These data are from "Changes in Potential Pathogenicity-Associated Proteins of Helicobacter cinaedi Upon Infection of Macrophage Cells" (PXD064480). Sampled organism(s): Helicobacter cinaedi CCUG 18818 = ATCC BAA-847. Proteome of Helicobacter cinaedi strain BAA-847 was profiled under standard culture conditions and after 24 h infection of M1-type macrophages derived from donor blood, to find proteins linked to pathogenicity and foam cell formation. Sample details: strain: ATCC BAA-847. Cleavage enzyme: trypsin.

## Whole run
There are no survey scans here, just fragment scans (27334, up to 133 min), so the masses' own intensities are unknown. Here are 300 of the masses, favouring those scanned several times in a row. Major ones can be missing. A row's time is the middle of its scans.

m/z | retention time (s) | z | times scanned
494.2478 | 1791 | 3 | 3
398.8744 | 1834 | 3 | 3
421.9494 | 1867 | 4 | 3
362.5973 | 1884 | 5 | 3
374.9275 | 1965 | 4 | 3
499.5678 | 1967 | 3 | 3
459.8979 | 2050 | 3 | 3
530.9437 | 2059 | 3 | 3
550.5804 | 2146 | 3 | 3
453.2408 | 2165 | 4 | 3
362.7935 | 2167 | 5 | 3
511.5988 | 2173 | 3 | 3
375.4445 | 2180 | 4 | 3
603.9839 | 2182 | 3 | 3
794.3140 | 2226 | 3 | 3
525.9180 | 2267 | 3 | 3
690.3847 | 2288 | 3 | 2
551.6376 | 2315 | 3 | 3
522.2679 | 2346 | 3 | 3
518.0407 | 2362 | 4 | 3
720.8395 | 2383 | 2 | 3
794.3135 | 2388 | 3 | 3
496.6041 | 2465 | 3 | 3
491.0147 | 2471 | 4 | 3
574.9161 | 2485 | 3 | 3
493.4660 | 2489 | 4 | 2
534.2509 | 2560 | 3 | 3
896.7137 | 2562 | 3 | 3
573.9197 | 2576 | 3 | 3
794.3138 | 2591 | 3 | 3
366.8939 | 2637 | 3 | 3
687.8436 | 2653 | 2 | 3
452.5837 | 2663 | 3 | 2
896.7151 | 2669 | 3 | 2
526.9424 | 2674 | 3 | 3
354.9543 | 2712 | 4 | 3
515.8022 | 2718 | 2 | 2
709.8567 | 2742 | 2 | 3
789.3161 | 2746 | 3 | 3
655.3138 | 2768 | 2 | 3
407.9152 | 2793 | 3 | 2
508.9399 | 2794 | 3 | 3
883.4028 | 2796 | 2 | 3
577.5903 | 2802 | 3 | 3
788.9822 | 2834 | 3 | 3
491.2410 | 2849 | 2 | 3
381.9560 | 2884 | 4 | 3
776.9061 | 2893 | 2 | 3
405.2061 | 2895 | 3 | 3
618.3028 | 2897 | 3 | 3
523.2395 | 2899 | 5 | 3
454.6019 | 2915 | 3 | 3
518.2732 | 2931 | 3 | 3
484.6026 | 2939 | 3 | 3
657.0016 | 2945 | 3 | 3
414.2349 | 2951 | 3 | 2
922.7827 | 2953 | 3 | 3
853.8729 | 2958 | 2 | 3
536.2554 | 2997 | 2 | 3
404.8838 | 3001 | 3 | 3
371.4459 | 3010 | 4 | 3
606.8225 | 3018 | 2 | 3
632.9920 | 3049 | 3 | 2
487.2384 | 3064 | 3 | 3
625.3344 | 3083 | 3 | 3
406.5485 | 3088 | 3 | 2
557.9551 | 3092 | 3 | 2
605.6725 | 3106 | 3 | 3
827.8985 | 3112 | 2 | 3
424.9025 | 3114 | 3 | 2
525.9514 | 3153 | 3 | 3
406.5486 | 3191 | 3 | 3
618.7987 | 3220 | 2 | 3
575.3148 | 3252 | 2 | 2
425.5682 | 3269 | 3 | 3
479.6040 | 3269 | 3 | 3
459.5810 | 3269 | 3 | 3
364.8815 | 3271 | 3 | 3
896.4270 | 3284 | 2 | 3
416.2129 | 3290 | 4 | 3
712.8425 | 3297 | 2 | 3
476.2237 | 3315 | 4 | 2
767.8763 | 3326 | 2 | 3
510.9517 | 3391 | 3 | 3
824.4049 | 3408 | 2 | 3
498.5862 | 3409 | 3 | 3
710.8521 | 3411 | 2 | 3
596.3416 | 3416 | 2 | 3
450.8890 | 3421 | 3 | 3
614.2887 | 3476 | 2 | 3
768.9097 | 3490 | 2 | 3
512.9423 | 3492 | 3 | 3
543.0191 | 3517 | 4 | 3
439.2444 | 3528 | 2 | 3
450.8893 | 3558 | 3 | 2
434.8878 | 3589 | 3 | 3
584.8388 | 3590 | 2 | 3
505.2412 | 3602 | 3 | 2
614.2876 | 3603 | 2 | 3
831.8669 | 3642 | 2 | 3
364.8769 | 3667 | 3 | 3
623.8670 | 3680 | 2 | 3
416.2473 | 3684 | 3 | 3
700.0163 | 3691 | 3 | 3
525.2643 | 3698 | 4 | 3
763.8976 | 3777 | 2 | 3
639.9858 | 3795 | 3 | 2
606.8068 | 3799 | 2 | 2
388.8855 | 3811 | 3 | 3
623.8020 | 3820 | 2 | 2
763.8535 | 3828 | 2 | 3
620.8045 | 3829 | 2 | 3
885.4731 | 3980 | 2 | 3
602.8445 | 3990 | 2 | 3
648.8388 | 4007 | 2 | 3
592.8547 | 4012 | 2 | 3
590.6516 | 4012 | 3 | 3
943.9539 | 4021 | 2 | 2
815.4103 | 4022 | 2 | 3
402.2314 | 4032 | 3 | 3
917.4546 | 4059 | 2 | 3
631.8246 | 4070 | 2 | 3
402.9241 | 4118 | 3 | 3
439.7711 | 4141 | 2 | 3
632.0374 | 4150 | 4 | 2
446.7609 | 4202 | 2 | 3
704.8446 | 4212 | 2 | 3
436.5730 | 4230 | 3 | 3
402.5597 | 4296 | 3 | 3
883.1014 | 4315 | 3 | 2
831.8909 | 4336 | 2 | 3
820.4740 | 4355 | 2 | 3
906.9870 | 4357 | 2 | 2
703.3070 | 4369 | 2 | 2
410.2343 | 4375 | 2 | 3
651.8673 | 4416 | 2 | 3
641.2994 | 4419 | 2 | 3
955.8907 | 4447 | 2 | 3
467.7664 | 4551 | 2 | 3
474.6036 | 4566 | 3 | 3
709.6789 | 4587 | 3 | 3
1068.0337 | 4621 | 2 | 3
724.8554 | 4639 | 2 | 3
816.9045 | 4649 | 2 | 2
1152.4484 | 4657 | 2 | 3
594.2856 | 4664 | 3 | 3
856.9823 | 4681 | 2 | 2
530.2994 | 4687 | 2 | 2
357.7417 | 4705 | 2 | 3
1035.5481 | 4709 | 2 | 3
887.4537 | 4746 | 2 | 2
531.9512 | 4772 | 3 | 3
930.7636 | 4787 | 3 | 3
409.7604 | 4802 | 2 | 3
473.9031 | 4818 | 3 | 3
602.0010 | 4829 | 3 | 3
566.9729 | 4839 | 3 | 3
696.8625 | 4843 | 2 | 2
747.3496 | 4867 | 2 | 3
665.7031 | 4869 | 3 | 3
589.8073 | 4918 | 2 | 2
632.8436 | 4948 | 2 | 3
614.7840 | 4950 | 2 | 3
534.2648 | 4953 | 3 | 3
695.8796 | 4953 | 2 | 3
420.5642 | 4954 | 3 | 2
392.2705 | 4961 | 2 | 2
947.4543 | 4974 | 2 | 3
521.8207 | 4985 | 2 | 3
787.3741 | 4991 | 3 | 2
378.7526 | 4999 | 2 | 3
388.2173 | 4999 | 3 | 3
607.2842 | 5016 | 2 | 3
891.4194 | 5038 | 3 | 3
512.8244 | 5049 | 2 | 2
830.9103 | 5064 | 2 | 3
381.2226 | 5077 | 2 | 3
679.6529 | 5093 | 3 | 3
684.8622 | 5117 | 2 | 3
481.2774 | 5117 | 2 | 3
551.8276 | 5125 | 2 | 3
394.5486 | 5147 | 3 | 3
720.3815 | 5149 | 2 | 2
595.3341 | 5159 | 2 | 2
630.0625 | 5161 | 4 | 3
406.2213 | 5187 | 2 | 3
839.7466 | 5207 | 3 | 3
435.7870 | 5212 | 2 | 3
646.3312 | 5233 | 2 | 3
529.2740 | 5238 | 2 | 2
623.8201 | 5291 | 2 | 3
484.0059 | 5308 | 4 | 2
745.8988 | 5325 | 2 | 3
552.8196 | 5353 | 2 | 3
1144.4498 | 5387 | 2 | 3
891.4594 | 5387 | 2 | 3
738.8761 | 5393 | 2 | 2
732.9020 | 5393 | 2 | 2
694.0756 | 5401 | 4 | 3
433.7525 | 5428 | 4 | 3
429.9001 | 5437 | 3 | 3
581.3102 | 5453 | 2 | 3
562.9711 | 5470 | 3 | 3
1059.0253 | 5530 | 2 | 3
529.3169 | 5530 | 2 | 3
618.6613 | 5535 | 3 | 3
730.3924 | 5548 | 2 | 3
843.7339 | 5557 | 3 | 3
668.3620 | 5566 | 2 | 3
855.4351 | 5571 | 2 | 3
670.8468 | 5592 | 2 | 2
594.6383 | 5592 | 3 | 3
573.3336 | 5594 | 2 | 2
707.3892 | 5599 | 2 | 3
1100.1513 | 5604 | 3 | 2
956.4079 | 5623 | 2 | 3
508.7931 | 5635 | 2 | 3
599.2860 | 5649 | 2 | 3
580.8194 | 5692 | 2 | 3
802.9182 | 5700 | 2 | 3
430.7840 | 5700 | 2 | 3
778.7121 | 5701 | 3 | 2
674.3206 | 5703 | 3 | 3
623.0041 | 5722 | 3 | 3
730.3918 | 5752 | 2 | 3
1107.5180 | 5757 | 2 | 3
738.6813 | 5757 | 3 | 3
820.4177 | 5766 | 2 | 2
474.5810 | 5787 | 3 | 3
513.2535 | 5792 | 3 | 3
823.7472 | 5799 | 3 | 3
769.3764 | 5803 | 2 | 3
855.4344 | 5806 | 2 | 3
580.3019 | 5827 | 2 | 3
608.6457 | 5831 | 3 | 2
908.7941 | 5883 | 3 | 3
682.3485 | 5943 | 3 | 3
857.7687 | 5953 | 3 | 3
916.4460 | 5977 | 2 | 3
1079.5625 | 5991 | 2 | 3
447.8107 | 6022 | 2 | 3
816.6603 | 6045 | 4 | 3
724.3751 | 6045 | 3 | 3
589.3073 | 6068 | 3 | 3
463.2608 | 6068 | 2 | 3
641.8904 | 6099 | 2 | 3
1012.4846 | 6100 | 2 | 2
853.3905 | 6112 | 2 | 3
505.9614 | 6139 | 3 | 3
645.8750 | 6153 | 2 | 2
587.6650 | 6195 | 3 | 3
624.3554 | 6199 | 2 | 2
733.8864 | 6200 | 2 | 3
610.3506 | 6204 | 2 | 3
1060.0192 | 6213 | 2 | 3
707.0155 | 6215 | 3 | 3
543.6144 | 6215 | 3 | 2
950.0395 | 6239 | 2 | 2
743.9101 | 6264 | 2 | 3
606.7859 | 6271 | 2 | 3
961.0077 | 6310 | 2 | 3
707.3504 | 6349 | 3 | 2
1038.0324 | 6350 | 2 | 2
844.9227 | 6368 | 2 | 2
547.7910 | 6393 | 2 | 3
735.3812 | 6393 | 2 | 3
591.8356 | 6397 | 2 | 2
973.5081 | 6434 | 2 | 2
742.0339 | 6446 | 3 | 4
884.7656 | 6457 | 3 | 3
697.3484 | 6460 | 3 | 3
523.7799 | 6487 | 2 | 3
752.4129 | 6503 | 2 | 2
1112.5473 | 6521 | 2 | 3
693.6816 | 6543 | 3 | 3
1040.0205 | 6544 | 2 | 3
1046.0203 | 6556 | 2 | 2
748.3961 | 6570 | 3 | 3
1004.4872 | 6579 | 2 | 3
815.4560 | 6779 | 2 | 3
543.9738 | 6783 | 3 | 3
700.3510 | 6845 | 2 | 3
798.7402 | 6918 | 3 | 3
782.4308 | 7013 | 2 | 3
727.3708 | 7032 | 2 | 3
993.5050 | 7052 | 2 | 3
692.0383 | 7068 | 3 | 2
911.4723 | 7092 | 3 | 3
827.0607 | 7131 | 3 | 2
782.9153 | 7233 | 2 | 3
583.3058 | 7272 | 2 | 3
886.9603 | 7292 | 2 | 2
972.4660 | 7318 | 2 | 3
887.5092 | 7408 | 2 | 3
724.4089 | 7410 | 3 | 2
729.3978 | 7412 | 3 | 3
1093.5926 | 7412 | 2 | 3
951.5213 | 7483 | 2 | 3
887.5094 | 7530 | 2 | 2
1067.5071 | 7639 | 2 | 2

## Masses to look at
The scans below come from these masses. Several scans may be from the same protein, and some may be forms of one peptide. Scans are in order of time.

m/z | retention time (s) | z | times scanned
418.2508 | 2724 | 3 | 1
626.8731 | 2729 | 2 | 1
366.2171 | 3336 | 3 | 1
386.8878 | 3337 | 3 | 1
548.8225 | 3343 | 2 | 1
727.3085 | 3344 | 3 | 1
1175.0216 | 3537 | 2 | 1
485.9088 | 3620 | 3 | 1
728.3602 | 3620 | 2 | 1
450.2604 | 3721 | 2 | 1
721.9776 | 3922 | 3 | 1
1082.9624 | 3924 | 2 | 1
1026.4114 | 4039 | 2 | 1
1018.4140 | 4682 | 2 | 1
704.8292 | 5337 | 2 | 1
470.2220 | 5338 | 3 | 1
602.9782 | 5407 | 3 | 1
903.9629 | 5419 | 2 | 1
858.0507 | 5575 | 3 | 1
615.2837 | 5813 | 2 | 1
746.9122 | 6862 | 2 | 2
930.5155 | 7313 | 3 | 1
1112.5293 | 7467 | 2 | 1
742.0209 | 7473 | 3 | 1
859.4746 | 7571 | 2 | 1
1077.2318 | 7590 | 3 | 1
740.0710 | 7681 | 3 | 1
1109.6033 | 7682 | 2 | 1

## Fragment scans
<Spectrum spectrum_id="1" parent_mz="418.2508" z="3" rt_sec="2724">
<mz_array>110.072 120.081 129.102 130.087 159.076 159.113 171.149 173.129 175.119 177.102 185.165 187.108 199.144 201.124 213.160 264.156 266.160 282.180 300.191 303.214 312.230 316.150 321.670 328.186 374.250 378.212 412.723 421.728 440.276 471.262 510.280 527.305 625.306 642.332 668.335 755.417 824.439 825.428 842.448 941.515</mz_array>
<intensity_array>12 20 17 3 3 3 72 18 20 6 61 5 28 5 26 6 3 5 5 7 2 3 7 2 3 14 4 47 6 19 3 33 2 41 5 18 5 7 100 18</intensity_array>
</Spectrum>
Identified fragments: 110.07 is immonium H, 159.11 is internal VS-CO, 171.15 is a2, 173.13 is internal SL-CO, 175.12 is y1, 185.17 is internal VL-CO, 187.11 is internal VS, 199.14 is b2, 201.12 is internal SL, 213.16 is internal VL, 264.16 is y4^2, 266.16 is internal HK, 282.18 is internal LVS-H2O, 300.19 is internal LVS, 303.21 is y2, 312.23 is b3, 316.15 is internal SLD, 321.67 is y5^2, 378.21 is y6^2, 412.72 is y7-H2O^2, 421.73 is y7^2, 440.28 is y3, 471.26 is y8^2, 510.28 is y4-NH3, 527.31 is y4, 625.31 is y5-NH3, 642.33 is y5, 755.42 is y6, 824.44 is y7-H2O, 825.43 is y7-NH3, 842.45 is y7, 941.52 is y8
Interpretation: VVLVSLDSHKR
How sure: 99%
Protein: DJ-1 family protein (HCBAA847_1032, A0AAI8MM67)

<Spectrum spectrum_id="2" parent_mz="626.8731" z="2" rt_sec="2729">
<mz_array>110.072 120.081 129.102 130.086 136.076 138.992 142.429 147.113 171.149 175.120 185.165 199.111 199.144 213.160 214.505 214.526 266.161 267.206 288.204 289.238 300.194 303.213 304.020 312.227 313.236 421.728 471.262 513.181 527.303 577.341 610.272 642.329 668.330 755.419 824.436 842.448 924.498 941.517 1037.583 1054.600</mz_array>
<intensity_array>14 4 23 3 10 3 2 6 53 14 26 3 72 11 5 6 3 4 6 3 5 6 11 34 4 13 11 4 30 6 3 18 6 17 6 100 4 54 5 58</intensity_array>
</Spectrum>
The same neutral mass as scan 1, at another charge and at about the same time. The peaks in common include scan 1's y2, y4, y5, y6, y7, y7^2, y8 and y8^2.
Identified fragments: 110.07 is immonium H, 171.15 is a2, 175.12 is y1, 185.17 is internal VL-CO, 199.14 is b2, 213.16 is internal VL, 266.16 is internal HK, 300.19 is internal LVS, 303.21 is y2, 312.23 is b3, 421.73 is y7^2, 471.26 is y8^2, 527.30 is y4, 577.34 is y10^2, 642.33 is y5, 755.42 is y6, 824.44 is y7-H2O, 842.45 is y7, 924.50 is y8-NH3, 941.52 is y8, 1037.58 is y9-NH3, 1054.60 is y9
Interpretation: VVLVSLDSHKR
How sure: 99%
Protein: DJ-1 family protein (HCBAA847_1032, A0AAI8MM67)

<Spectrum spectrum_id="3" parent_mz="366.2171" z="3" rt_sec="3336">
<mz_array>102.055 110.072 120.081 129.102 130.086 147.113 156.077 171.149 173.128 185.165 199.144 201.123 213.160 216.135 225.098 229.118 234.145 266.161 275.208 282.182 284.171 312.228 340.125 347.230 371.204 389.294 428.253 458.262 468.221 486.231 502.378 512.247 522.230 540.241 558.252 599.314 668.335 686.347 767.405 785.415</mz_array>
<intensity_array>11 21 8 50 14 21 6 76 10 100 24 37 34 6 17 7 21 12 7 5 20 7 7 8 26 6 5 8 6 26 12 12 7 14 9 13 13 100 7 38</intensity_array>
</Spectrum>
Against scan 1, this peptide measures about 156.10 Da lighter. Shared peaks include that scan's b2 and b3. Moved by the same mass: scan 1's y2 to 147.11 (y1 here), y3 to 284.17 (y2 here), y4 to 371.20 (y3 here), y5 to 486.23 (y4 here), y6 to 599.31 (y5 here).
Identified fragments: 110.07 is immonium H, 129.10 is y1-H2O, 130.09 is y1-NH3, 147.11 is y1, 171.15 is a2, 173.13 is internal SL-CO, 185.17 is internal VL-CO, 199.14 is b2, 201.12 is internal SL, 213.16 is internal VL, 225.10 is internal SH, 229.12 is internal LD, 266.16 is y2-H2O, 284.17 is y2, 312.23 is b3, 340.13 is internal DSH, 371.20 is y3, 468.22 is y4-H2O, 486.23 is y4, 599.31 is y5, 668.34 is y6-H2O, 686.35 is y6, 767.41 is y7-H2O, 785.42 is y7
Interpretation: VVLVSLDSHK
How sure: 99%
Protein: DJ-1 family protein (HCBAA847_1032, A0AAI8MM67)

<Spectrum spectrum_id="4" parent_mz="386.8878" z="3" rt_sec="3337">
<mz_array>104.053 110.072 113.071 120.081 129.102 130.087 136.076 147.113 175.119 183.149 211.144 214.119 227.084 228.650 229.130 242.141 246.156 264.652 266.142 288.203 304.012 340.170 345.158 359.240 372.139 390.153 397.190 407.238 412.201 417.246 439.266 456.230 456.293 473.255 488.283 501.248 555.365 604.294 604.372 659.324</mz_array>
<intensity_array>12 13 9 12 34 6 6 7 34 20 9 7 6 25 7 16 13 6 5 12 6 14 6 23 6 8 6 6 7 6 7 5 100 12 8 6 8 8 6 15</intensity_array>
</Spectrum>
Identified fragments: 104.05 is immonium M, 175.12 is y1, 183.15 is internal PI-CO, 211.14 is internal PI, 214.12 is internal NV, 228.65 is y4^2, 229.13 is y2-NH3, 246.16 is y2, 345.16 is internal NVM, 359.24 is y3, 439.27 is y4-NH3, 456.23 is b4-NH3, 456.29 is y4, 473.26 is b4, 555.37 is y5, 604.29 is b5
Interpretation: MKNVMVPIAR
How sure: 98%
Protein: DJ-1 family protein (HCBAA847_1032, A0AAI8MM67)

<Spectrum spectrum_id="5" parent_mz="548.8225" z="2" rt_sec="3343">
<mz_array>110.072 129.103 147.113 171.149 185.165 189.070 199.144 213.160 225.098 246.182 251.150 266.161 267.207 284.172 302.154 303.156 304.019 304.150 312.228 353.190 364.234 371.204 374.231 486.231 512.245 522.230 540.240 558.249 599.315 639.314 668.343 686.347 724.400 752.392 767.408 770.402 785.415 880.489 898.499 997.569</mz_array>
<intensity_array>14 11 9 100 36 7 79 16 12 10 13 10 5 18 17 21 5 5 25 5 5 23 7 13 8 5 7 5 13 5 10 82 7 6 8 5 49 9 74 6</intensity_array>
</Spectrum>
The same neutral mass as scan 3, at another charge and at about the same time. Shared peaks include scan 3's b3, y1, y2, y3, y4, y5, y6 and y7.
Identified fragments: 110.07 is immonium H, 129.10 is y1-H2O, 147.11 is y1, 171.15 is a2, 185.17 is internal VL-CO, 199.14 is b2, 213.16 is internal VL, 225.10 is internal SH, 266.16 is y2-H2O, 284.17 is y2, 312.23 is b3, 353.19 is y3-H2O, 371.20 is y3, 486.23 is y4, 599.32 is y5, 668.34 is y6-H2O, 686.35 is y6, 767.41 is y7-H2O, 785.42 is y7, 880.49 is y8-H2O, 898.50 is y8, 997.57 is y9
Interpretation: VVLVSLDSHK
How sure: 99%
Protein: DJ-1 family protein (HCBAA847_1032, A0AAI8MM67)

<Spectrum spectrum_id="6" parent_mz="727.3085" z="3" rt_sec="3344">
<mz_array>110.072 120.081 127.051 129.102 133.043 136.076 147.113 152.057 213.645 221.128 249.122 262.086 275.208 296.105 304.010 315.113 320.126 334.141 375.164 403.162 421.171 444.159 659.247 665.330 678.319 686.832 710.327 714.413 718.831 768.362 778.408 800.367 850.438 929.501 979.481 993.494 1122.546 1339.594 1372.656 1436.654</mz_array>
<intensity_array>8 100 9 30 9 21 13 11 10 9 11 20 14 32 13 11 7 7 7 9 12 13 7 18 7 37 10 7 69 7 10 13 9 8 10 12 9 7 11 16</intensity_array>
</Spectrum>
Identified fragments: 120.08 is immonium F, 129.10 is y1-H2O, 133.04 is immonium C(cam), 136.08 is immonium Y, 147.11 is y1, 221.13 is internal FT-CO, 249.12 is internal FT, 262.09 is internal TC(+57.02), 275.21 is y2, 315.11 is internal PGC(+57.02), 320.13 is b3, 403.16 is b4-H2O, 421.17 is b4, 659.25 is internal PGC(+57.02)ESQ, 665.33 is y5, 686.83 is y12-CH4SO^2, 714.41 is y6-CH4SO, 718.83 is y12^2, 768.36 is y13-CH4SO^2, 778.41 is y6, 800.37 is y13^2, 929.50 is y8-CH4SO, 993.49 is y8, 1122.55 is y9, 1339.59 is y11, 1372.66 is y12-CH4SO, 1436.65 is y12
Interpretation: GDFTC(+57.02)YPGC(+57.02)ESQINM(+15.99)EKK
How sure: 99%
Protein: DJ-1 family protein (HCBAA847_1032, A0AAI8MM67)

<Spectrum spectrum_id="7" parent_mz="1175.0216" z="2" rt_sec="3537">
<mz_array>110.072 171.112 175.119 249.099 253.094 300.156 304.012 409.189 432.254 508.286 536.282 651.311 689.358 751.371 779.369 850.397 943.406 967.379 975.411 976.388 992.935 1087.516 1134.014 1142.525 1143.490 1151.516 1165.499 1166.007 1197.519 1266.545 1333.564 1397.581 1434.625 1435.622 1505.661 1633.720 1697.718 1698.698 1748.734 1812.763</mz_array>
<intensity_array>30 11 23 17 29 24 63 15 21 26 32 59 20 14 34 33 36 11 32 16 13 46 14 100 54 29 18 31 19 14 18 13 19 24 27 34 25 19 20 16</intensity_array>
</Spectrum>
Identified fragments: nothing assigned
Interpretation: none found

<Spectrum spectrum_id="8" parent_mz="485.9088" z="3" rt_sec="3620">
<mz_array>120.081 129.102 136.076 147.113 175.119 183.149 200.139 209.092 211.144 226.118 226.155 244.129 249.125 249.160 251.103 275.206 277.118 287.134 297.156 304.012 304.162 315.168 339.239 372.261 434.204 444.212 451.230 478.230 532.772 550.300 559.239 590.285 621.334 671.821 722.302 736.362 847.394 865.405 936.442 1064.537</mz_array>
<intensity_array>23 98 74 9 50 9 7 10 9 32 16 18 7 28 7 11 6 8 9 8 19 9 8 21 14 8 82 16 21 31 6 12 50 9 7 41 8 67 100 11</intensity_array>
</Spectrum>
Identified fragments: 120.08 is immonium F, 136.08 is immonium Y, 175.12 is y1, 200.14 is internal KA, 226.12 is y3^2, 244.13 is internal DK, 249.13 is internal FE-CO, 249.16 is a2, 277.12 is internal FE, 287.13 is y2-NH3, 304.16 is y2, 315.17 is internal DKA, 434.20 is y3-NH3, 444.21 is internal DKAE, 451.23 is y3, 478.23 is internal YDKA, 532.77 is y9^2, 550.30 is y4, 590.29 is y10^2, 621.33 is y5, 671.82 is y11^2, 736.36 is y6, 847.39 is y7-H2O, 865.41 is y7, 936.44 is y8, 1064.54 is y9
Interpretation: IYDKAEDAVFER
How sure: 99%
Protein: Competence/damage-inducible domain-containing protein (HCBAA847_2010, A0AAI8MP95)

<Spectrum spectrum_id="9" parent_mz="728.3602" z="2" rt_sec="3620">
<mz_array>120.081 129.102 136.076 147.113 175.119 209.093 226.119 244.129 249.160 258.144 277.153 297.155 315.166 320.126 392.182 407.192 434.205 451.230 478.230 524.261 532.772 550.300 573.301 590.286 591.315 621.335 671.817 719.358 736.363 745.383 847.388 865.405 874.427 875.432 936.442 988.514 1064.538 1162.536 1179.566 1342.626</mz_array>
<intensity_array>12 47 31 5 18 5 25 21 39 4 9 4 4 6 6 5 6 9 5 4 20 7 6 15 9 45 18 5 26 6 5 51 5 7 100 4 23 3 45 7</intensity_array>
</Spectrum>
The same neutral mass as scan 8, in a different charge state and at about the same time. Shared peaks include that scan's y5, y6, y7, y8, y9, y9^2, y10^2 and y11^2.
Identified fragments: 120.08 is immonium F, 136.08 is immonium Y, 175.12 is y1, 244.13 is internal DK, 249.16 is a2, 277.15 is b2, 315.17 is internal DKA, 392.18 is b3, 407.19 is internal YDK, 434.21 is y3-NH3, 451.23 is y3, 478.23 is internal YDKA, 524.26 is y9-NH3^2, 532.77 is y9^2, 550.30 is y4, 573.30 is b5-H2O, 590.29 is y10^2, 591.32 is b5, 621.34 is y5, 671.82 is y11^2, 719.36 is p-H2O^2, 736.36 is y6, 847.39 is y7-H2O, 865.41 is y7, 936.44 is y8, 1064.54 is y9, 1162.54 is y10-NH3, 1179.57 is y10, 1342.63 is y11
Interpretation: IYDKAEDAVFER
How sure: 99%
Protein: Competence/damage-inducible domain-containing protein (HCBAA847_2010, A0AAI8MP95)

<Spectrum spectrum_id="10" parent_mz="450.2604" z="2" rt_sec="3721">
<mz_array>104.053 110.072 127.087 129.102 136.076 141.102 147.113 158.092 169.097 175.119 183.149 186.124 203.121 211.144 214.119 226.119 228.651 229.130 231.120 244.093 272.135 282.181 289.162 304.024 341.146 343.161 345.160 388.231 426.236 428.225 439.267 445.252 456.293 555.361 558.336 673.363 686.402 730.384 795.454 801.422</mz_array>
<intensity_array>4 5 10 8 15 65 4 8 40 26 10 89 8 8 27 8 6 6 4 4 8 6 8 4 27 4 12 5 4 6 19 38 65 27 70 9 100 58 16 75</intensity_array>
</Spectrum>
Against scan 4, this peptide measures about 259.14 Da lighter. Recurring here: scan 4's y1, y4, y4^2 and y5. Moved by the same mass: scan 4's b4 to 214.12 (b2 here), b5 to 345.16 (b3 here).
Identified fragments: 104.05 is immonium M, 158.09 is y1-NH3, 175.12 is y1, 183.15 is internal PI-CO, 186.12 is a2, 211.14 is internal PI, 214.12 is b2, 228.65 is y4^2, 229.13 is y2-NH3, 282.18 is internal PIA, 345.16 is b3, 439.27 is y4-NH3, 456.29 is y4, 555.36 is y5, 686.40 is y6
Interpretation: NVMVPIAR
How sure: 99%
Protein: DJ-1 family protein (HCBAA847_1032, A0AAI8MM67)

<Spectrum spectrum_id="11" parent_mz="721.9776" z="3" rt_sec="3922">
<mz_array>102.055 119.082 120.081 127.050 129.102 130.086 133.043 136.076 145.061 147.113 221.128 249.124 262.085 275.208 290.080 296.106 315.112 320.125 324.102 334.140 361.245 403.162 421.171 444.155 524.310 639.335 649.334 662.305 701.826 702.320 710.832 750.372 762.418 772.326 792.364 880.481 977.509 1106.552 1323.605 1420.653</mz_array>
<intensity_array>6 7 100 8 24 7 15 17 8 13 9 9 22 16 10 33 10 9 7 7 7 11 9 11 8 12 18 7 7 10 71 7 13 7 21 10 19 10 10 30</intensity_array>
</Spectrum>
Against scan 6, the neutral mass is about 15.99 Da lighter. Shared peaks include that scan's b3, b4, y1 and y2. Shifted by that mass: that scan's y5 to 649.33, y6 to 762.42, y8 to 977.51, y9 to 1106.55, y11 to 1323.61.
Identified fragments: 102.06 is immonium E, 120.08 is immonium F, 129.10 is y1-H2O, 130.09 is y1-NH3, 133.04 is immonium C(cam), 136.08 is immonium Y, 145.06 is a2, 147.11 is y1, 221.13 is internal FT-CO, 249.12 is internal FT, 262.09 is internal TC(+57.02), 275.21 is y2, 290.08 is internal C(+57.02)E, 296.11 is internal C(+57.02)Y-CO, 315.11 is internal PGC(+57.02), 320.13 is b3, 324.10 is internal C(+57.02)Y, 403.16 is b4-H2O, 421.17 is b4, 444.16 is internal PGC(+57.02)E, 649.33 is y5, 662.31 is y11^2, 701.83 is y12-H2O^2, 702.32 is y12-NH3^2, 710.83 is y12^2, 762.42 is y6, 792.36 is y13^2, 977.51 is y8, 1106.55 is y9, 1323.61 is y11, 1420.65 is y12
Interpretation: GDFTC(+57.02)YPGC(+57.02)ESQINMEKK
How sure: 99%
Protein: DJ-1 family protein (HCBAA847_1032, A0AAI8MM67)

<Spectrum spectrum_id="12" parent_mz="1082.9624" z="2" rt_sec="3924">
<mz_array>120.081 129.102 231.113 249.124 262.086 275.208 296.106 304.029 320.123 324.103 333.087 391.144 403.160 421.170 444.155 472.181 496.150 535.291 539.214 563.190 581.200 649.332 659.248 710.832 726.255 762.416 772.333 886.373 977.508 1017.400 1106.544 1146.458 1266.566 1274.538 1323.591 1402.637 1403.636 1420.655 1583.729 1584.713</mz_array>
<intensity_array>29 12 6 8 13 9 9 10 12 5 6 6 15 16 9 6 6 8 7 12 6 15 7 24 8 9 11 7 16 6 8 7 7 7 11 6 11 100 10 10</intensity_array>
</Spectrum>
Identified fragments: 120.08 is immonium F, 129.10 is y1-H2O, 231.11 is internal FT-H2O, 249.12 is internal FT, 262.09 is internal TC(+57.02), 275.21 is y2, 296.11 is internal C(+57.02)Y-CO, 320.12 is b3, 324.10 is internal C(+57.02)Y, 403.16 is b4-H2O, 421.17 is b4, 444.16 is internal PGC(+57.02)E, 535.29 is y4, 563.19 is b5-H2O, 581.20 is b5, 649.33 is y5, 659.25 is internal PGC(+57.02)ESQ, 710.83 is y12^2, 726.26 is b6-H2O, 762.42 is y6, 977.51 is y8, 1106.54 is y9, 1266.57 is y10, 1323.59 is y11, 1402.64 is y12-H2O, 1403.64 is y12-NH3, 1420.66 is y12, 1583.73 is y13
Interpretation: GDFTC(+57.02)YPGC(+57.02)ESQINMEKK as its M+1 isotope
How sure: 99%
Protein: DJ-1 family protein (HCBAA847_1032, A0AAI8MM67)

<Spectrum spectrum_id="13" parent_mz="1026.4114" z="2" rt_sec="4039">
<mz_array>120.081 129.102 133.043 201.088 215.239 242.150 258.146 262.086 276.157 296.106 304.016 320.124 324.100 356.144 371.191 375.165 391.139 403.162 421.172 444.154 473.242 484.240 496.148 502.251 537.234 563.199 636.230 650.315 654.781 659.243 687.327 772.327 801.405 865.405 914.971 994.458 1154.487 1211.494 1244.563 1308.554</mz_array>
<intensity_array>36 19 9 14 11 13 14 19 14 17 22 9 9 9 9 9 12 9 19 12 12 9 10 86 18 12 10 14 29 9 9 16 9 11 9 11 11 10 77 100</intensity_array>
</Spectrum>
Against scan 6, this peptide measures about 128.10 Da lighter. Recurring here: scan 6's b3 and b4. Shifted by that mass: scan 6's y5 to 537.23 (y4 here), y6 to 650.32 (y5 here), y8 to 865.41 (y7 here), y9 to 994.46 (y8 here), y11 to 1211.49 (y10 here).
Identified fragments: 120.08 is immonium F, 129.10 is y1-H2O, 133.04 is immonium C(cam), 242.15 is internal QI, 258.15 is y2-H2O, 262.09 is internal TC(+57.02), 276.16 is y2, 296.11 is internal C(+57.02)Y-CO, 320.12 is b3, 324.10 is internal C(+57.02)Y, 403.16 is b4-H2O, 421.17 is b4, 444.15 is internal PGC(+57.02)E, 537.23 is y4, 563.20 is b5-H2O, 650.32 is y5, 654.78 is y11^2, 659.24 is internal PGC(+57.02)ESQ, 801.41 is y7-CH4SO, 865.41 is y7, 994.46 is y8, 1154.49 is y9, 1211.49 is y10, 1244.56 is y11-CH4SO, 1308.55 is y11
Interpretation: GDFTC(+57.02)YPGC(+57.02)ESQINM(+15.99)EK
How sure: 99%
Protein: DJ-1 family protein (HCBAA847_1032, A0AAI8MM67)

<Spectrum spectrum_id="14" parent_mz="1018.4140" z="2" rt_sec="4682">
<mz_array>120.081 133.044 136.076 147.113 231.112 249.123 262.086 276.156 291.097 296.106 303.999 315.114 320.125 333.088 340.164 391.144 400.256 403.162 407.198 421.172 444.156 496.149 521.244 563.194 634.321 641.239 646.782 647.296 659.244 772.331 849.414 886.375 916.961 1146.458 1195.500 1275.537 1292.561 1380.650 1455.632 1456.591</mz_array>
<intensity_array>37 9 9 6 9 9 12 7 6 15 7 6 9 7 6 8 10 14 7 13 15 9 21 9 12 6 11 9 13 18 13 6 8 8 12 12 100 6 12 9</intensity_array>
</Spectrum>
Against scan 13, the neutral mass is about 15.99 Da lighter. Recurring here: scan 13's b3, b4 and y2. Shifted by that mass: that scan's y4 to 521.24, y5 to 634.32, y7 to 849.41, y10 to 1195.50, y11 to 1292.56.
Identified fragments: 120.08 is immonium F, 133.04 is immonium C(cam), 136.08 is immonium Y, 147.11 is y1, 231.11 is internal FT-H2O, 249.12 is internal FT, 262.09 is internal TC(+57.02), 276.16 is y2, 315.11 is internal PGC(+57.02), 320.13 is b3, 403.16 is b4-H2O, 407.20 is y3, 421.17 is b4, 444.16 is internal PGC(+57.02)E, 521.24 is y4, 563.19 is b5-H2O, 634.32 is y5, 646.78 is y11^2, 659.24 is internal PGC(+57.02)ESQ, 849.41 is y7, 1195.50 is y10, 1275.54 is y11-NH3, 1292.56 is y11, 1455.63 is y12
Interpretation: GDFTC(+57.02)YPGC(+57.02)ESQINMEK
How sure: 99%
Protein: DJ-1 family protein (HCBAA847_1032, A0AAI8MM67)

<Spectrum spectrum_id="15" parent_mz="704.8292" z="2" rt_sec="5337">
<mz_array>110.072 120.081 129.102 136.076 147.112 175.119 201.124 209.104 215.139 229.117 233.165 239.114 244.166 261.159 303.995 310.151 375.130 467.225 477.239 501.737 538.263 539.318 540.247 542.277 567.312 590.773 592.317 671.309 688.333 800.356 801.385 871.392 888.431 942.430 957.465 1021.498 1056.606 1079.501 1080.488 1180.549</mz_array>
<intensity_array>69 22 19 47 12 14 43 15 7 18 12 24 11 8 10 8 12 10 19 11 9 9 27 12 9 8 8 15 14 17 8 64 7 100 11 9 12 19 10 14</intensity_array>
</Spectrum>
Identified fragments: 110.07 is immonium H, 120.08 is immonium F, 136.08 is immonium Y, 175.12 is y1, 201.12 is a2, 209.10 is internal HA, 215.14 is internal IT, 229.12 is b2, 239.11 is internal TH, 310.15 is internal THA, 467.23 is b4, 538.26 is b5, 540.25 is y9^2, 542.28 is y4, 590.77 is y10^2, 671.31 is y5, 800.36 is y6, 871.39 is y7, 942.43 is y8, 1079.50 is y9, 1180.55 is y10
Interpretation: DITHAAEEYFGR
How sure: 99%
Protein: Serine transporter (sdaC, A0AAI8QG49)

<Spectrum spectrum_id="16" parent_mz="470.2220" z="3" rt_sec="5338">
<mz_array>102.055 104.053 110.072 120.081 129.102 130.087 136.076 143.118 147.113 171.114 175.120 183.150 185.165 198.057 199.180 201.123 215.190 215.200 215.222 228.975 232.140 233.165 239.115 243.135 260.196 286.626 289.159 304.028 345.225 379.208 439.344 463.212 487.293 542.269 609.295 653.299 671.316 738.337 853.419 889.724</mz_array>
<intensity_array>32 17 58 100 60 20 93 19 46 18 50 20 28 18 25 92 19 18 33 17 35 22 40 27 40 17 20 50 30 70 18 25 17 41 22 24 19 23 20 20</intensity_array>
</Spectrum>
The same neutral mass as scan 15, at another charge and at about the same time. The peaks in common include that scan's y1, y4 and y5.
Identified fragments: 102.06 is immonium E, 110.07 is immonium H, 120.08 is immonium F, 136.08 is immonium Y, 175.12 is y1, 201.12 is a2, 232.14 is y2, 239.12 is internal TH, 379.21 is y3, 463.21 is y8-NH3^2, 542.27 is y4, 609.30 is b6, 653.30 is y5-H2O, 671.32 is y5, 738.34 is b7
Interpretation: DITHAAEEYFGR
How sure: 99%
Protein: Serine transporter (sdaC, A0AAI8QG49)

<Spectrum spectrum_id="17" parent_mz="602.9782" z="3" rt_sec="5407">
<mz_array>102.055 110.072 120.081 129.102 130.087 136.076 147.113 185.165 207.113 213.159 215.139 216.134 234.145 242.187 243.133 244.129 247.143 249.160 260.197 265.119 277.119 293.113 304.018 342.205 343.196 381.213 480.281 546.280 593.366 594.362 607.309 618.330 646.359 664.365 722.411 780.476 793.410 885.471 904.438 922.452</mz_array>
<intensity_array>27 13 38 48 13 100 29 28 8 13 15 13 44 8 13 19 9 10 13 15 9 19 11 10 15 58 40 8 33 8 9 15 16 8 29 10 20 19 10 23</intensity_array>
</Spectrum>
Identified fragments: 102.06 is immonium E, 120.08 is immonium F, 129.10 is y1-H2O, 130.09 is y1-NH3, 136.08 is immonium Y, 147.11 is y1, 185.17 is internal IV-CO, 213.16 is internal IV, 215.14 is internal LT, 216.13 is y2-H2O, 234.15 is y2, 242.19 is b2, 243.13 is internal EI, 247.14 is internal VF, 265.12 is internal TY, 293.11 is internal EY, 342.21 is internal EIV, 381.21 is y3, 480.28 is y4, 593.37 is y5, 646.36 is b6-H2O, 664.37 is b6, 722.41 is y6, 793.41 is b7, 885.47 is y7, 904.44 is b8-H2O, 922.45 is b8
Interpretation: KLTYGTEEYEIVFSK
How sure: 99%
Protein: Competence/damage-inducible domain-containing protein (HCBAA847_2010, A0AAI8MP95)

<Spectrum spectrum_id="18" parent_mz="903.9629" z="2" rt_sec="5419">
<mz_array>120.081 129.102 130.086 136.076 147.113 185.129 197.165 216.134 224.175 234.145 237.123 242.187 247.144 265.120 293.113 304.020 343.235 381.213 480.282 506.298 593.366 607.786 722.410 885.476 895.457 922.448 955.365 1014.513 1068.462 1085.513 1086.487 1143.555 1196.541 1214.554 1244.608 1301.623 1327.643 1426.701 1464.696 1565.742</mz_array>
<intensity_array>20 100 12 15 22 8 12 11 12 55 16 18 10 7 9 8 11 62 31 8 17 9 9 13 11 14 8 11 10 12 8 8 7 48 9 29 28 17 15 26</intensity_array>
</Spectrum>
The same neutral mass as scan 17, in a different charge state and at about the same time. The peaks in common include scan 17's b8, y1, y2, y3, y4, y5, y6 and y7.
Identified fragments: 120.08 is immonium F, 129.10 is y1-H2O, 130.09 is y1-NH3, 136.08 is immonium Y, 147.11 is y1, 216.13 is y2-H2O, 224.18 is b2-H2O, 234.15 is y2, 237.12 is internal TY-CO, 242.19 is b2, 247.14 is internal VF, 265.12 is internal TY, 293.11 is internal EY, 343.24 is b3, 381.21 is y3, 480.28 is y4, 506.30 is b4, 593.37 is y5, 607.79 is b10^2, 722.41 is y6, 885.48 is y7, 895.46 is p-NH3^2, 922.45 is b8, 1014.51 is y8, 1085.51 is b9, 1143.56 is y9, 1196.54 is b10-H2O, 1214.55 is b10, 1244.61 is y10, 1301.62 is y11, 1327.64 is b11, 1426.70 is b12, 1464.70 is y12, 1565.74 is y13
Interpretation: KLTYGTEEYEIVFSK
How sure: 99%
Protein: Competence/damage-inducible domain-containing protein (HCBAA847_2010, A0AAI8MP95)

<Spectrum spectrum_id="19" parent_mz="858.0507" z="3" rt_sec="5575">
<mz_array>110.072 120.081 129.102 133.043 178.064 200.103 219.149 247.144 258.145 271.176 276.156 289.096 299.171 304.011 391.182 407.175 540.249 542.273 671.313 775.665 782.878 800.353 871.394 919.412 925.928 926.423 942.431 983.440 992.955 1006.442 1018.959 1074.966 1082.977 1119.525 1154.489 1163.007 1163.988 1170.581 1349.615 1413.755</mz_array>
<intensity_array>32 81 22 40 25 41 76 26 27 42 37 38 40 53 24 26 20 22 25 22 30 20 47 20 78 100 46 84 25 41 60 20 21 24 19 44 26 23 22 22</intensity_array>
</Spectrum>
Identified fragments: 110.07 is immonium H, 120.08 is immonium F, 133.04 is immonium C(cam), 200.10 is internal QA, 219.15 is a2, 247.14 is b2, 289.10 is internal C(+57.02)Q, 407.18 is b3, 540.25 is y9^2, 542.27 is y4, 671.31 is y5, 775.67 is y20^3, 782.88 is y13^2, 800.35 is y6, 871.39 is y7, 925.93 is y16^2, 926.42 is y16^2+i, 942.43 is y8, 983.44 is y17^2, 1006.44 is b18-H2O^2, 1018.96 is y18^2, 1082.98 is y19^2, 1154.49 is y20-NH3^2, 1163.01 is y20^2
Interpretation: FVC(+57.02)QAN(+0.98)GNDRDITHAAEEYFGR as its M+1 isotope
How sure: 85%
Protein: Serine transporter (sdaC, A0AAI8QG49)

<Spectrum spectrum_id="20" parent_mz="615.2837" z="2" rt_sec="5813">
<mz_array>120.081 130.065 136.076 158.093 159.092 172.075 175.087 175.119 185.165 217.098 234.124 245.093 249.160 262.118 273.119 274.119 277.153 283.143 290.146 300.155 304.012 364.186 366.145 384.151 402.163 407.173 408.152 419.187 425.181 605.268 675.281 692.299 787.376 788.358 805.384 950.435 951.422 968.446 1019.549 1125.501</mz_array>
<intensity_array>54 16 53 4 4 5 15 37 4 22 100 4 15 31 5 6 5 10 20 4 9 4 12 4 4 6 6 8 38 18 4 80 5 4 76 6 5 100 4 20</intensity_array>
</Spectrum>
Identified fragments: 120.08 is immonium F, 136.08 is immonium Y, 158.09 is y1-NH3, 159.09 is immonium W, 175.12 is y1, 234.12 is a2, 245.09 is b2-NH3, 249.16 is internal YL-CO, 262.12 is b2, 273.12 is y2-NH3, 274.12 is internal SW, 277.15 is internal YL, 290.15 is y2, 364.19 is internal YLS, 402.16 is y3-NH3, 407.17 is b3-H2O, 408.15 is b3-NH3, 419.19 is y3, 425.18 is b3, 605.27 is y4, 692.30 is y5, 787.38 is y6-H2O, 788.36 is y6-NH3, 805.38 is y6, 950.44 is y7-H2O, 951.42 is y7-NH3, 968.45 is y7
Interpretation: NFYLSWEDR
How sure: 99%
Protein: Competence/damage-inducible domain-containing protein (HCBAA847_2010, A0AAI8MP95)

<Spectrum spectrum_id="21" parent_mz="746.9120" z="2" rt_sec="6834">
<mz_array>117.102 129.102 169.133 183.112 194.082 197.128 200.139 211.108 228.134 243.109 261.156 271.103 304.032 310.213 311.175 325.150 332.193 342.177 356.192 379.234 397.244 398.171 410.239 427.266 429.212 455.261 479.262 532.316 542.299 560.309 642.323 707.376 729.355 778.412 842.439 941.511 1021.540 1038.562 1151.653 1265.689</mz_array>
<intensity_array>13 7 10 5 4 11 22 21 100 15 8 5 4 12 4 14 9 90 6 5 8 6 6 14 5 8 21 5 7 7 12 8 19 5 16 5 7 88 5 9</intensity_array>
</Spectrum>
Identified fragments: 129.10 is y1-H2O, 169.13 is internal PV-CO, 197.13 is internal PV, 200.14 is a2, 211.11 is b2-NH3, 228.13 is b2, 243.11 is internal QN, 261.16 is y2, 310.21 is internal IPV, 325.15 is b3-NH3, 332.19 is y3, 342.18 is b3, 356.19 is internal QNI, 397.24 is internal PVLS, 398.17 is internal SYF, 427.27 is a4, 455.26 is b4, 479.26 is y4, 560.31 is internal PVLSY, 642.32 is y5, 707.38 is internal PVLSYF, 729.36 is y6, 842.44 is y7, 941.51 is y8, 1021.54 is y9-NH3, 1038.56 is y9, 1151.65 is y10, 1265.69 is y11
Interpretation: VQNIPVLSYFANK
How sure: 99%
Protein: Serine transporter (sdaC, A0AAI8QG49)

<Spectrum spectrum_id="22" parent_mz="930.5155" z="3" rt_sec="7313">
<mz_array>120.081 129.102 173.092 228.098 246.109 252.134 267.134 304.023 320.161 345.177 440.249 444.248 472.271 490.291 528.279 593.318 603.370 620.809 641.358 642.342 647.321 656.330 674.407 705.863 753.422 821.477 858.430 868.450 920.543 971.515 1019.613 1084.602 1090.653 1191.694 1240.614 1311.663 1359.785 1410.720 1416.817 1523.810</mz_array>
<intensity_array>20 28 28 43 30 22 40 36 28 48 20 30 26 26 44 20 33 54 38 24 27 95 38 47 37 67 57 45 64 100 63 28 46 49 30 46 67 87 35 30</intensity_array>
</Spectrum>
Identified fragments: 120.08 is immonium F, 129.10 is y1-H2O, 173.09 is internal AT, 228.10 is b3-H2O, 246.11 is b3, 345.18 is b4, 440.25 is internal PATAV, 444.25 is b5, 472.27 is y4-H2O, 490.29 is y4, 603.37 is y5, 674.41 is y6, 821.48 is y7, 858.43 is b9, 920.54 is y8, 971.52 is b10, 1019.61 is y9, 1084.60 is b11, 1090.65 is y10, 1191.69 is y11, 1359.79 is y13, 1416.82 is y14
Interpretation: SSAVVKN(+0.98)GNIITSTGPATAVVFALELTK
How sure: 70%
Close rivals: SSAVVKNGN(+0.98)IITSTGPATAVVFALELTK, 20%
Protein: DJ-1 family protein (HCBAA847_1032, A0AAI8MM67)

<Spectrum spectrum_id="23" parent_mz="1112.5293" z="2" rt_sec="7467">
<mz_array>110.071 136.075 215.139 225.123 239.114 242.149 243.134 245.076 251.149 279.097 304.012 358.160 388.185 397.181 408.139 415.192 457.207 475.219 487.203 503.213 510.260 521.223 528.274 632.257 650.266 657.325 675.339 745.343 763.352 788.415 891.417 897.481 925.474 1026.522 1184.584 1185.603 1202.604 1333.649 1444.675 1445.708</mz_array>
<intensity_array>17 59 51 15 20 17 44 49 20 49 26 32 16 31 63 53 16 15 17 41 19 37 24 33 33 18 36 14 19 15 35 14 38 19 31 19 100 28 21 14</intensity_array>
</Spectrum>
Identified fragments: 110.07 is immonium H, 136.08 is immonium Y, 215.14 is a2, 225.12 is b2-H2O, 239.11 is internal HT, 242.15 is internal LQ, 243.13 is b2, 245.08 is internal DE, 251.15 is internal LH, 279.10 is internal YD, 358.16 is internal DEL, 388.19 is b3-H2O, 397.18 is y4-H2O, 408.14 is internal YDE, 415.19 is y4, 503.21 is b4-H2O, 510.26 is y5-H2O, 521.22 is b4, 528.27 is y5, 632.26 is b5-H2O, 650.27 is b5, 657.33 is y6-H2O, 675.34 is y6, 745.34 is b6-H2O, 763.35 is b6, 891.42 is b7, 1184.58 is y11-H2O, 1202.60 is y11, 1333.65 is b11, 1444.68 is y13-NH3
Interpretation: ELYDELQMPTLSEFLHTSA
How sure: 99%
Protein: DJ-1 family protein (HCBAA847_1032, A0AAI8MM67)

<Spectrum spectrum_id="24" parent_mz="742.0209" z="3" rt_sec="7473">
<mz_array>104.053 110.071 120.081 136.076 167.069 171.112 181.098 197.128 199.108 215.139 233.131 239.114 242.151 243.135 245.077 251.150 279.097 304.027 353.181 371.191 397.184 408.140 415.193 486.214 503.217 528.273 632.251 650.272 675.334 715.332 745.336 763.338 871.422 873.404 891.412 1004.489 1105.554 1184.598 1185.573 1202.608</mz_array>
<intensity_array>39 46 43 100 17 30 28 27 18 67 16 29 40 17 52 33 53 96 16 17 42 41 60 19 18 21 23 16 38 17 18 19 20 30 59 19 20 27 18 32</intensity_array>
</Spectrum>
The same neutral mass as scan 23, at another charge and at about the same time. The peaks in common include scan 23's b2, b5, b6, b7, y4, y5, y6 and y11.
Identified fragments: 104.05 is immonium M, 110.07 is immonium H, 120.08 is immonium F, 136.08 is immonium Y, 171.11 is internal PT-CO, 181.10 is internal PT-H2O, 199.11 is internal PT, 215.14 is a2, 239.11 is internal HT, 242.15 is internal LQ, 243.14 is b2, 245.08 is internal DE, 251.15 is internal LH, 279.10 is internal YD, 353.18 is internal ELQ-H2O, 371.19 is internal ELQ, 397.18 is y4-H2O, 408.14 is internal YDE, 415.19 is y4, 503.22 is b4-H2O, 528.27 is y5, 632.25 is b5-H2O, 650.27 is b5, 675.33 is y6, 745.34 is b6-H2O, 763.34 is b6, 873.40 is b7-H2O, 891.41 is b7, 1004.49 is y9, 1105.55 is y10, 1184.60 is y11-H2O, 1202.61 is y11
Interpretation: ELYDELQMPTLSEFLHTSA
How sure: 99%
Protein: DJ-1 family protein (HCBAA847_1032, A0AAI8MM67)

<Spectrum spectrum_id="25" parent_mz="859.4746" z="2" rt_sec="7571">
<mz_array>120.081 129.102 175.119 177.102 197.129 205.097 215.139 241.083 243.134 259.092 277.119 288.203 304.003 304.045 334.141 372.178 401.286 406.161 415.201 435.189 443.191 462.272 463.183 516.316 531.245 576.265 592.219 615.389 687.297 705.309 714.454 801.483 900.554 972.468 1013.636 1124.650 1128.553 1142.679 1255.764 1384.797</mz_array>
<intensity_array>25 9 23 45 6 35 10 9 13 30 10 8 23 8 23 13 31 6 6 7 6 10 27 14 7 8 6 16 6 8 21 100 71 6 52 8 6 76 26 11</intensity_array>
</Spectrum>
Identified fragments: 120.08 is immonium F, 175.12 is y1, 177.10 is a2, 205.10 is b2, 215.14 is internal EI-CO, 241.08 is internal EE-H2O, 243.13 is internal EI, 259.09 is internal EE, 277.12 is internal FE, 288.20 is y2, 334.14 is b3, 372.18 is internal EEI, 401.29 is y3, 406.16 is internal FEE, 435.19 is a4, 463.18 is b4, 516.32 is y4, 576.27 is b5, 615.39 is y5, 687.30 is b6-H2O, 705.31 is b6, 714.45 is y6, 801.48 is y7, 900.55 is y8, 1013.64 is y9, 1142.68 is y10, 1255.76 is y11, 1384.80 is y12
Interpretation: GFEEIELVSVVDILR
How sure: 99%
Protein: DJ-1 family protein (HCBAA847_1032, A0AAI8MM67)

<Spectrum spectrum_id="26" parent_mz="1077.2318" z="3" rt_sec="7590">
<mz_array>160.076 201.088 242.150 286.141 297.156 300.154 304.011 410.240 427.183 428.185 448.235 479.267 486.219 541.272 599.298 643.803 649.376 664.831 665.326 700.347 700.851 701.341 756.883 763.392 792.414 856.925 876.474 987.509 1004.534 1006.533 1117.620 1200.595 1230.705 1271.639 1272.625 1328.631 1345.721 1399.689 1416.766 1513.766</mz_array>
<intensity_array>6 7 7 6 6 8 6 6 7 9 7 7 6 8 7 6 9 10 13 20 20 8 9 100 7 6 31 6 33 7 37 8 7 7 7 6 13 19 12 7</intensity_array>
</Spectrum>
Identified fragments: nothing assigned
Interpretation: unassigned

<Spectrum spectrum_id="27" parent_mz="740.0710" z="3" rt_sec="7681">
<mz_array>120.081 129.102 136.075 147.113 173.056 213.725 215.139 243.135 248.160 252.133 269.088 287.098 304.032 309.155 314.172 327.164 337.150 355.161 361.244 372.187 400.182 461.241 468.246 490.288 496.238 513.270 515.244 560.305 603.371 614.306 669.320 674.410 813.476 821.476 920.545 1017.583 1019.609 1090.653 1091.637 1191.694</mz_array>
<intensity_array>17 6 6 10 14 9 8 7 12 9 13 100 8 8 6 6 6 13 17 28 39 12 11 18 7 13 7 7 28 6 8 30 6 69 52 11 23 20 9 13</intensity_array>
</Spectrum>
Identified fragments: 120.08 is immonium F, 129.10 is y1-H2O, 147.11 is y1, 173.06 is b2, 215.14 is internal IT, 243.14 is internal LE, 248.16 is y2, 269.09 is b3-H2O, 287.10 is b3, 314.17 is internal ALE, 327.16 is internal TGPA, 361.24 is y3, 372.19 is a4, 400.18 is b4, 461.24 is internal FALE, 490.29 is y4, 496.24 is b5-NH3, 513.27 is b5, 603.37 is y5, 674.41 is y6, 821.48 is y7, 920.55 is y8, 1019.61 is y9, 1090.65 is y10, 1191.69 is y11
Interpretation: N(+0.98)GNIITSTGPATAVVFALELTK
How sure: 90%
Close rivals: NGN(+0.98)IITSTGPATAVVFALELTK, 5%
Protein: DJ-1 family protein (HCBAA847_1032, A0AAI8MM67)

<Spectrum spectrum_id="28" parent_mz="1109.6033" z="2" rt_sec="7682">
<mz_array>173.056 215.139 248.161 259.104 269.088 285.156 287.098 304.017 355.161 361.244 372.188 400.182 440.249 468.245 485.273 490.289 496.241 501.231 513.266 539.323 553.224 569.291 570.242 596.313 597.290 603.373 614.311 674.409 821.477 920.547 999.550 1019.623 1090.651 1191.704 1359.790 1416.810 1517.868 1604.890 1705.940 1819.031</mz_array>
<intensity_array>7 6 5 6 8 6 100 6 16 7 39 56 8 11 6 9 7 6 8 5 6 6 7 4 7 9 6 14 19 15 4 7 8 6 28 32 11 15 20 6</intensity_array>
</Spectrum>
The same neutral mass as scan 27, in a different charge state and at about the same time. The peaks in common include scan 27's y4, y5, y6, y7, y8, y9, y10 and y11.
Identified fragments: 173.06 is b2, 215.14 is internal IT, 248.16 is y2, 259.10 is a3, 269.09 is b3-H2O, 285.16 is internal GNI, 287.10 is b3, 361.24 is y3, 372.19 is a4, 400.18 is b4, 440.25 is internal PATAV, 485.27 is a5, 490.29 is y4, 496.24 is b5-NH3, 513.27 is b5, 539.32 is internal PATAVV, 597.29 is b6-NH3, 603.37 is y5, 614.31 is b6, 674.41 is y6, 821.48 is y7, 920.55 is y8, 1019.62 is y9, 1090.65 is y10, 1191.70 is y11, 1359.79 is y13, 1416.81 is y14, 1517.87 is y15, 1604.89 is y16, 1705.94 is y17, 1819.03 is y18
Interpretation: N(+0.98)GNIITSTGPATAVVFALELTK
How sure: 80%
Close rivals: NGN(+0.98)IITSTGPATAVVFALELTK, 15%
Protein: DJ-1 family protein (HCBAA847_1032, A0AAI8MM67)

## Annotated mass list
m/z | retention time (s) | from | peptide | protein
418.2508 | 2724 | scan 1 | VVLVSLDSHKR | DJ-1 family protein (A0AAI8MM67)
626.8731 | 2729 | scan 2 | VVLVSLDSHKR | DJ-1 family protein (A0AAI8MM67)
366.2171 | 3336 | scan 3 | VVLVSLDSHK | DJ-1 family protein (A0AAI8MM67)
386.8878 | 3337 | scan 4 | MKNVMVPIAR | DJ-1 family protein (A0AAI8MM67)
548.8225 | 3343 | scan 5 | VVLVSLDSHK | DJ-1 family protein (A0AAI8MM67)
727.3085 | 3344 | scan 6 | GDFTC(+57.02)YPGC(+57.02)ESQINM(+15.99)EKK | DJ-1 family protein (A0AAI8MM67)
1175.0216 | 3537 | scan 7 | unassigned | -
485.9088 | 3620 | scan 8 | IYDKAEDAVFER | Competence/damage-inducible domain-containing protein (A0AAI8MP95)
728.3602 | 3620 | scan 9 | IYDKAEDAVFER | Competence/damage-inducible domain-containing protein (A0AAI8MP95)
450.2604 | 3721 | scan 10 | NVMVPIAR | DJ-1 family protein (A0AAI8MM67)
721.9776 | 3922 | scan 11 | GDFTC(+57.02)YPGC(+57.02)ESQINMEKK | DJ-1 family protein (A0AAI8MM67)
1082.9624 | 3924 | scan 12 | GDFTC(+57.02)YPGC(+57.02)ESQINMEKK as its M+1 isotope | DJ-1 family protein (A0AAI8MM67)
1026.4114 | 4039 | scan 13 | GDFTC(+57.02)YPGC(+57.02)ESQINM(+15.99)EK | DJ-1 family protein (A0AAI8MM67)
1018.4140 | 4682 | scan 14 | GDFTC(+57.02)YPGC(+57.02)ESQINMEK | DJ-1 family protein (A0AAI8MM67)
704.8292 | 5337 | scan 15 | DITHAAEEYFGR | sdaC
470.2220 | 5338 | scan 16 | DITHAAEEYFGR | sdaC
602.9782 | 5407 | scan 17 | KLTYGTEEYEIVFSK | Competence/damage-inducible domain-containing protein (A0AAI8MP95)
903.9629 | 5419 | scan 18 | KLTYGTEEYEIVFSK | Competence/damage-inducible domain-containing protein (A0AAI8MP95)
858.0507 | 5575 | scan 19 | FVC(+57.02)QAN(+0.98)GNDRDITHAAEEYFGR as its M+1 isotope | sdaC
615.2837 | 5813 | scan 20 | NFYLSWEDR | Competence/damage-inducible domain-containing protein (A0AAI8MP95)
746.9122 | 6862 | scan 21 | VQNIPVLSYFANK | sdaC
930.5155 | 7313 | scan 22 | SSAVVKN(+0.98)GNIITSTGPATAVVFALELTK (site uncertain) | DJ-1 family protein (A0AAI8MM67)
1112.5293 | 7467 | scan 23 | ELYDELQMPTLSEFLHTSA | DJ-1 family protein (A0AAI8MM67)
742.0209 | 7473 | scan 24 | ELYDELQMPTLSEFLHTSA | DJ-1 family protein (A0AAI8MM67)
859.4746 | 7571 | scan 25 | GFEEIELVSVVDILR | DJ-1 family protein (A0AAI8MM67)
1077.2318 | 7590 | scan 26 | unassigned | -
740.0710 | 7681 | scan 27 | N(+0.98)GNIITSTGPATAVVFALELTK (site uncertain) | DJ-1 family protein (A0AAI8MM67)
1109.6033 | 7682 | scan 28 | N(+0.98)GNIITSTGPATAVVFALELTK (site uncertain) | DJ-1 family protein (A0AAI8MM67)

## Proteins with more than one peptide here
- Scans 1, 2, 3, 4, 5, 6, 10, 11, 12, 13, 14, 22, 23, 24, 25, 27 and 28: 10 peptides of DJ-1 family protein (HCBAA847_1032, A0AAI8MM67). These scans cover residues 1-25, 31-41, 117-134, 138-165 and 175-193 of its 193 residues.
- Scans 8, 9, 17, 18 and 20: 3 peptides of Competence/damage-inducible domain-containing protein (HCBAA847_2010, A0AAI8MP95). These scans cover residues 90-98, 139-150 and 157-171 of its 183 residues.
- Scans 15, 16, 19 and 21: 3 peptides of Serine transporter (sdaC, A0AAI8QG49). These scans cover residues 60-81 and 293-305 of its 440 residues.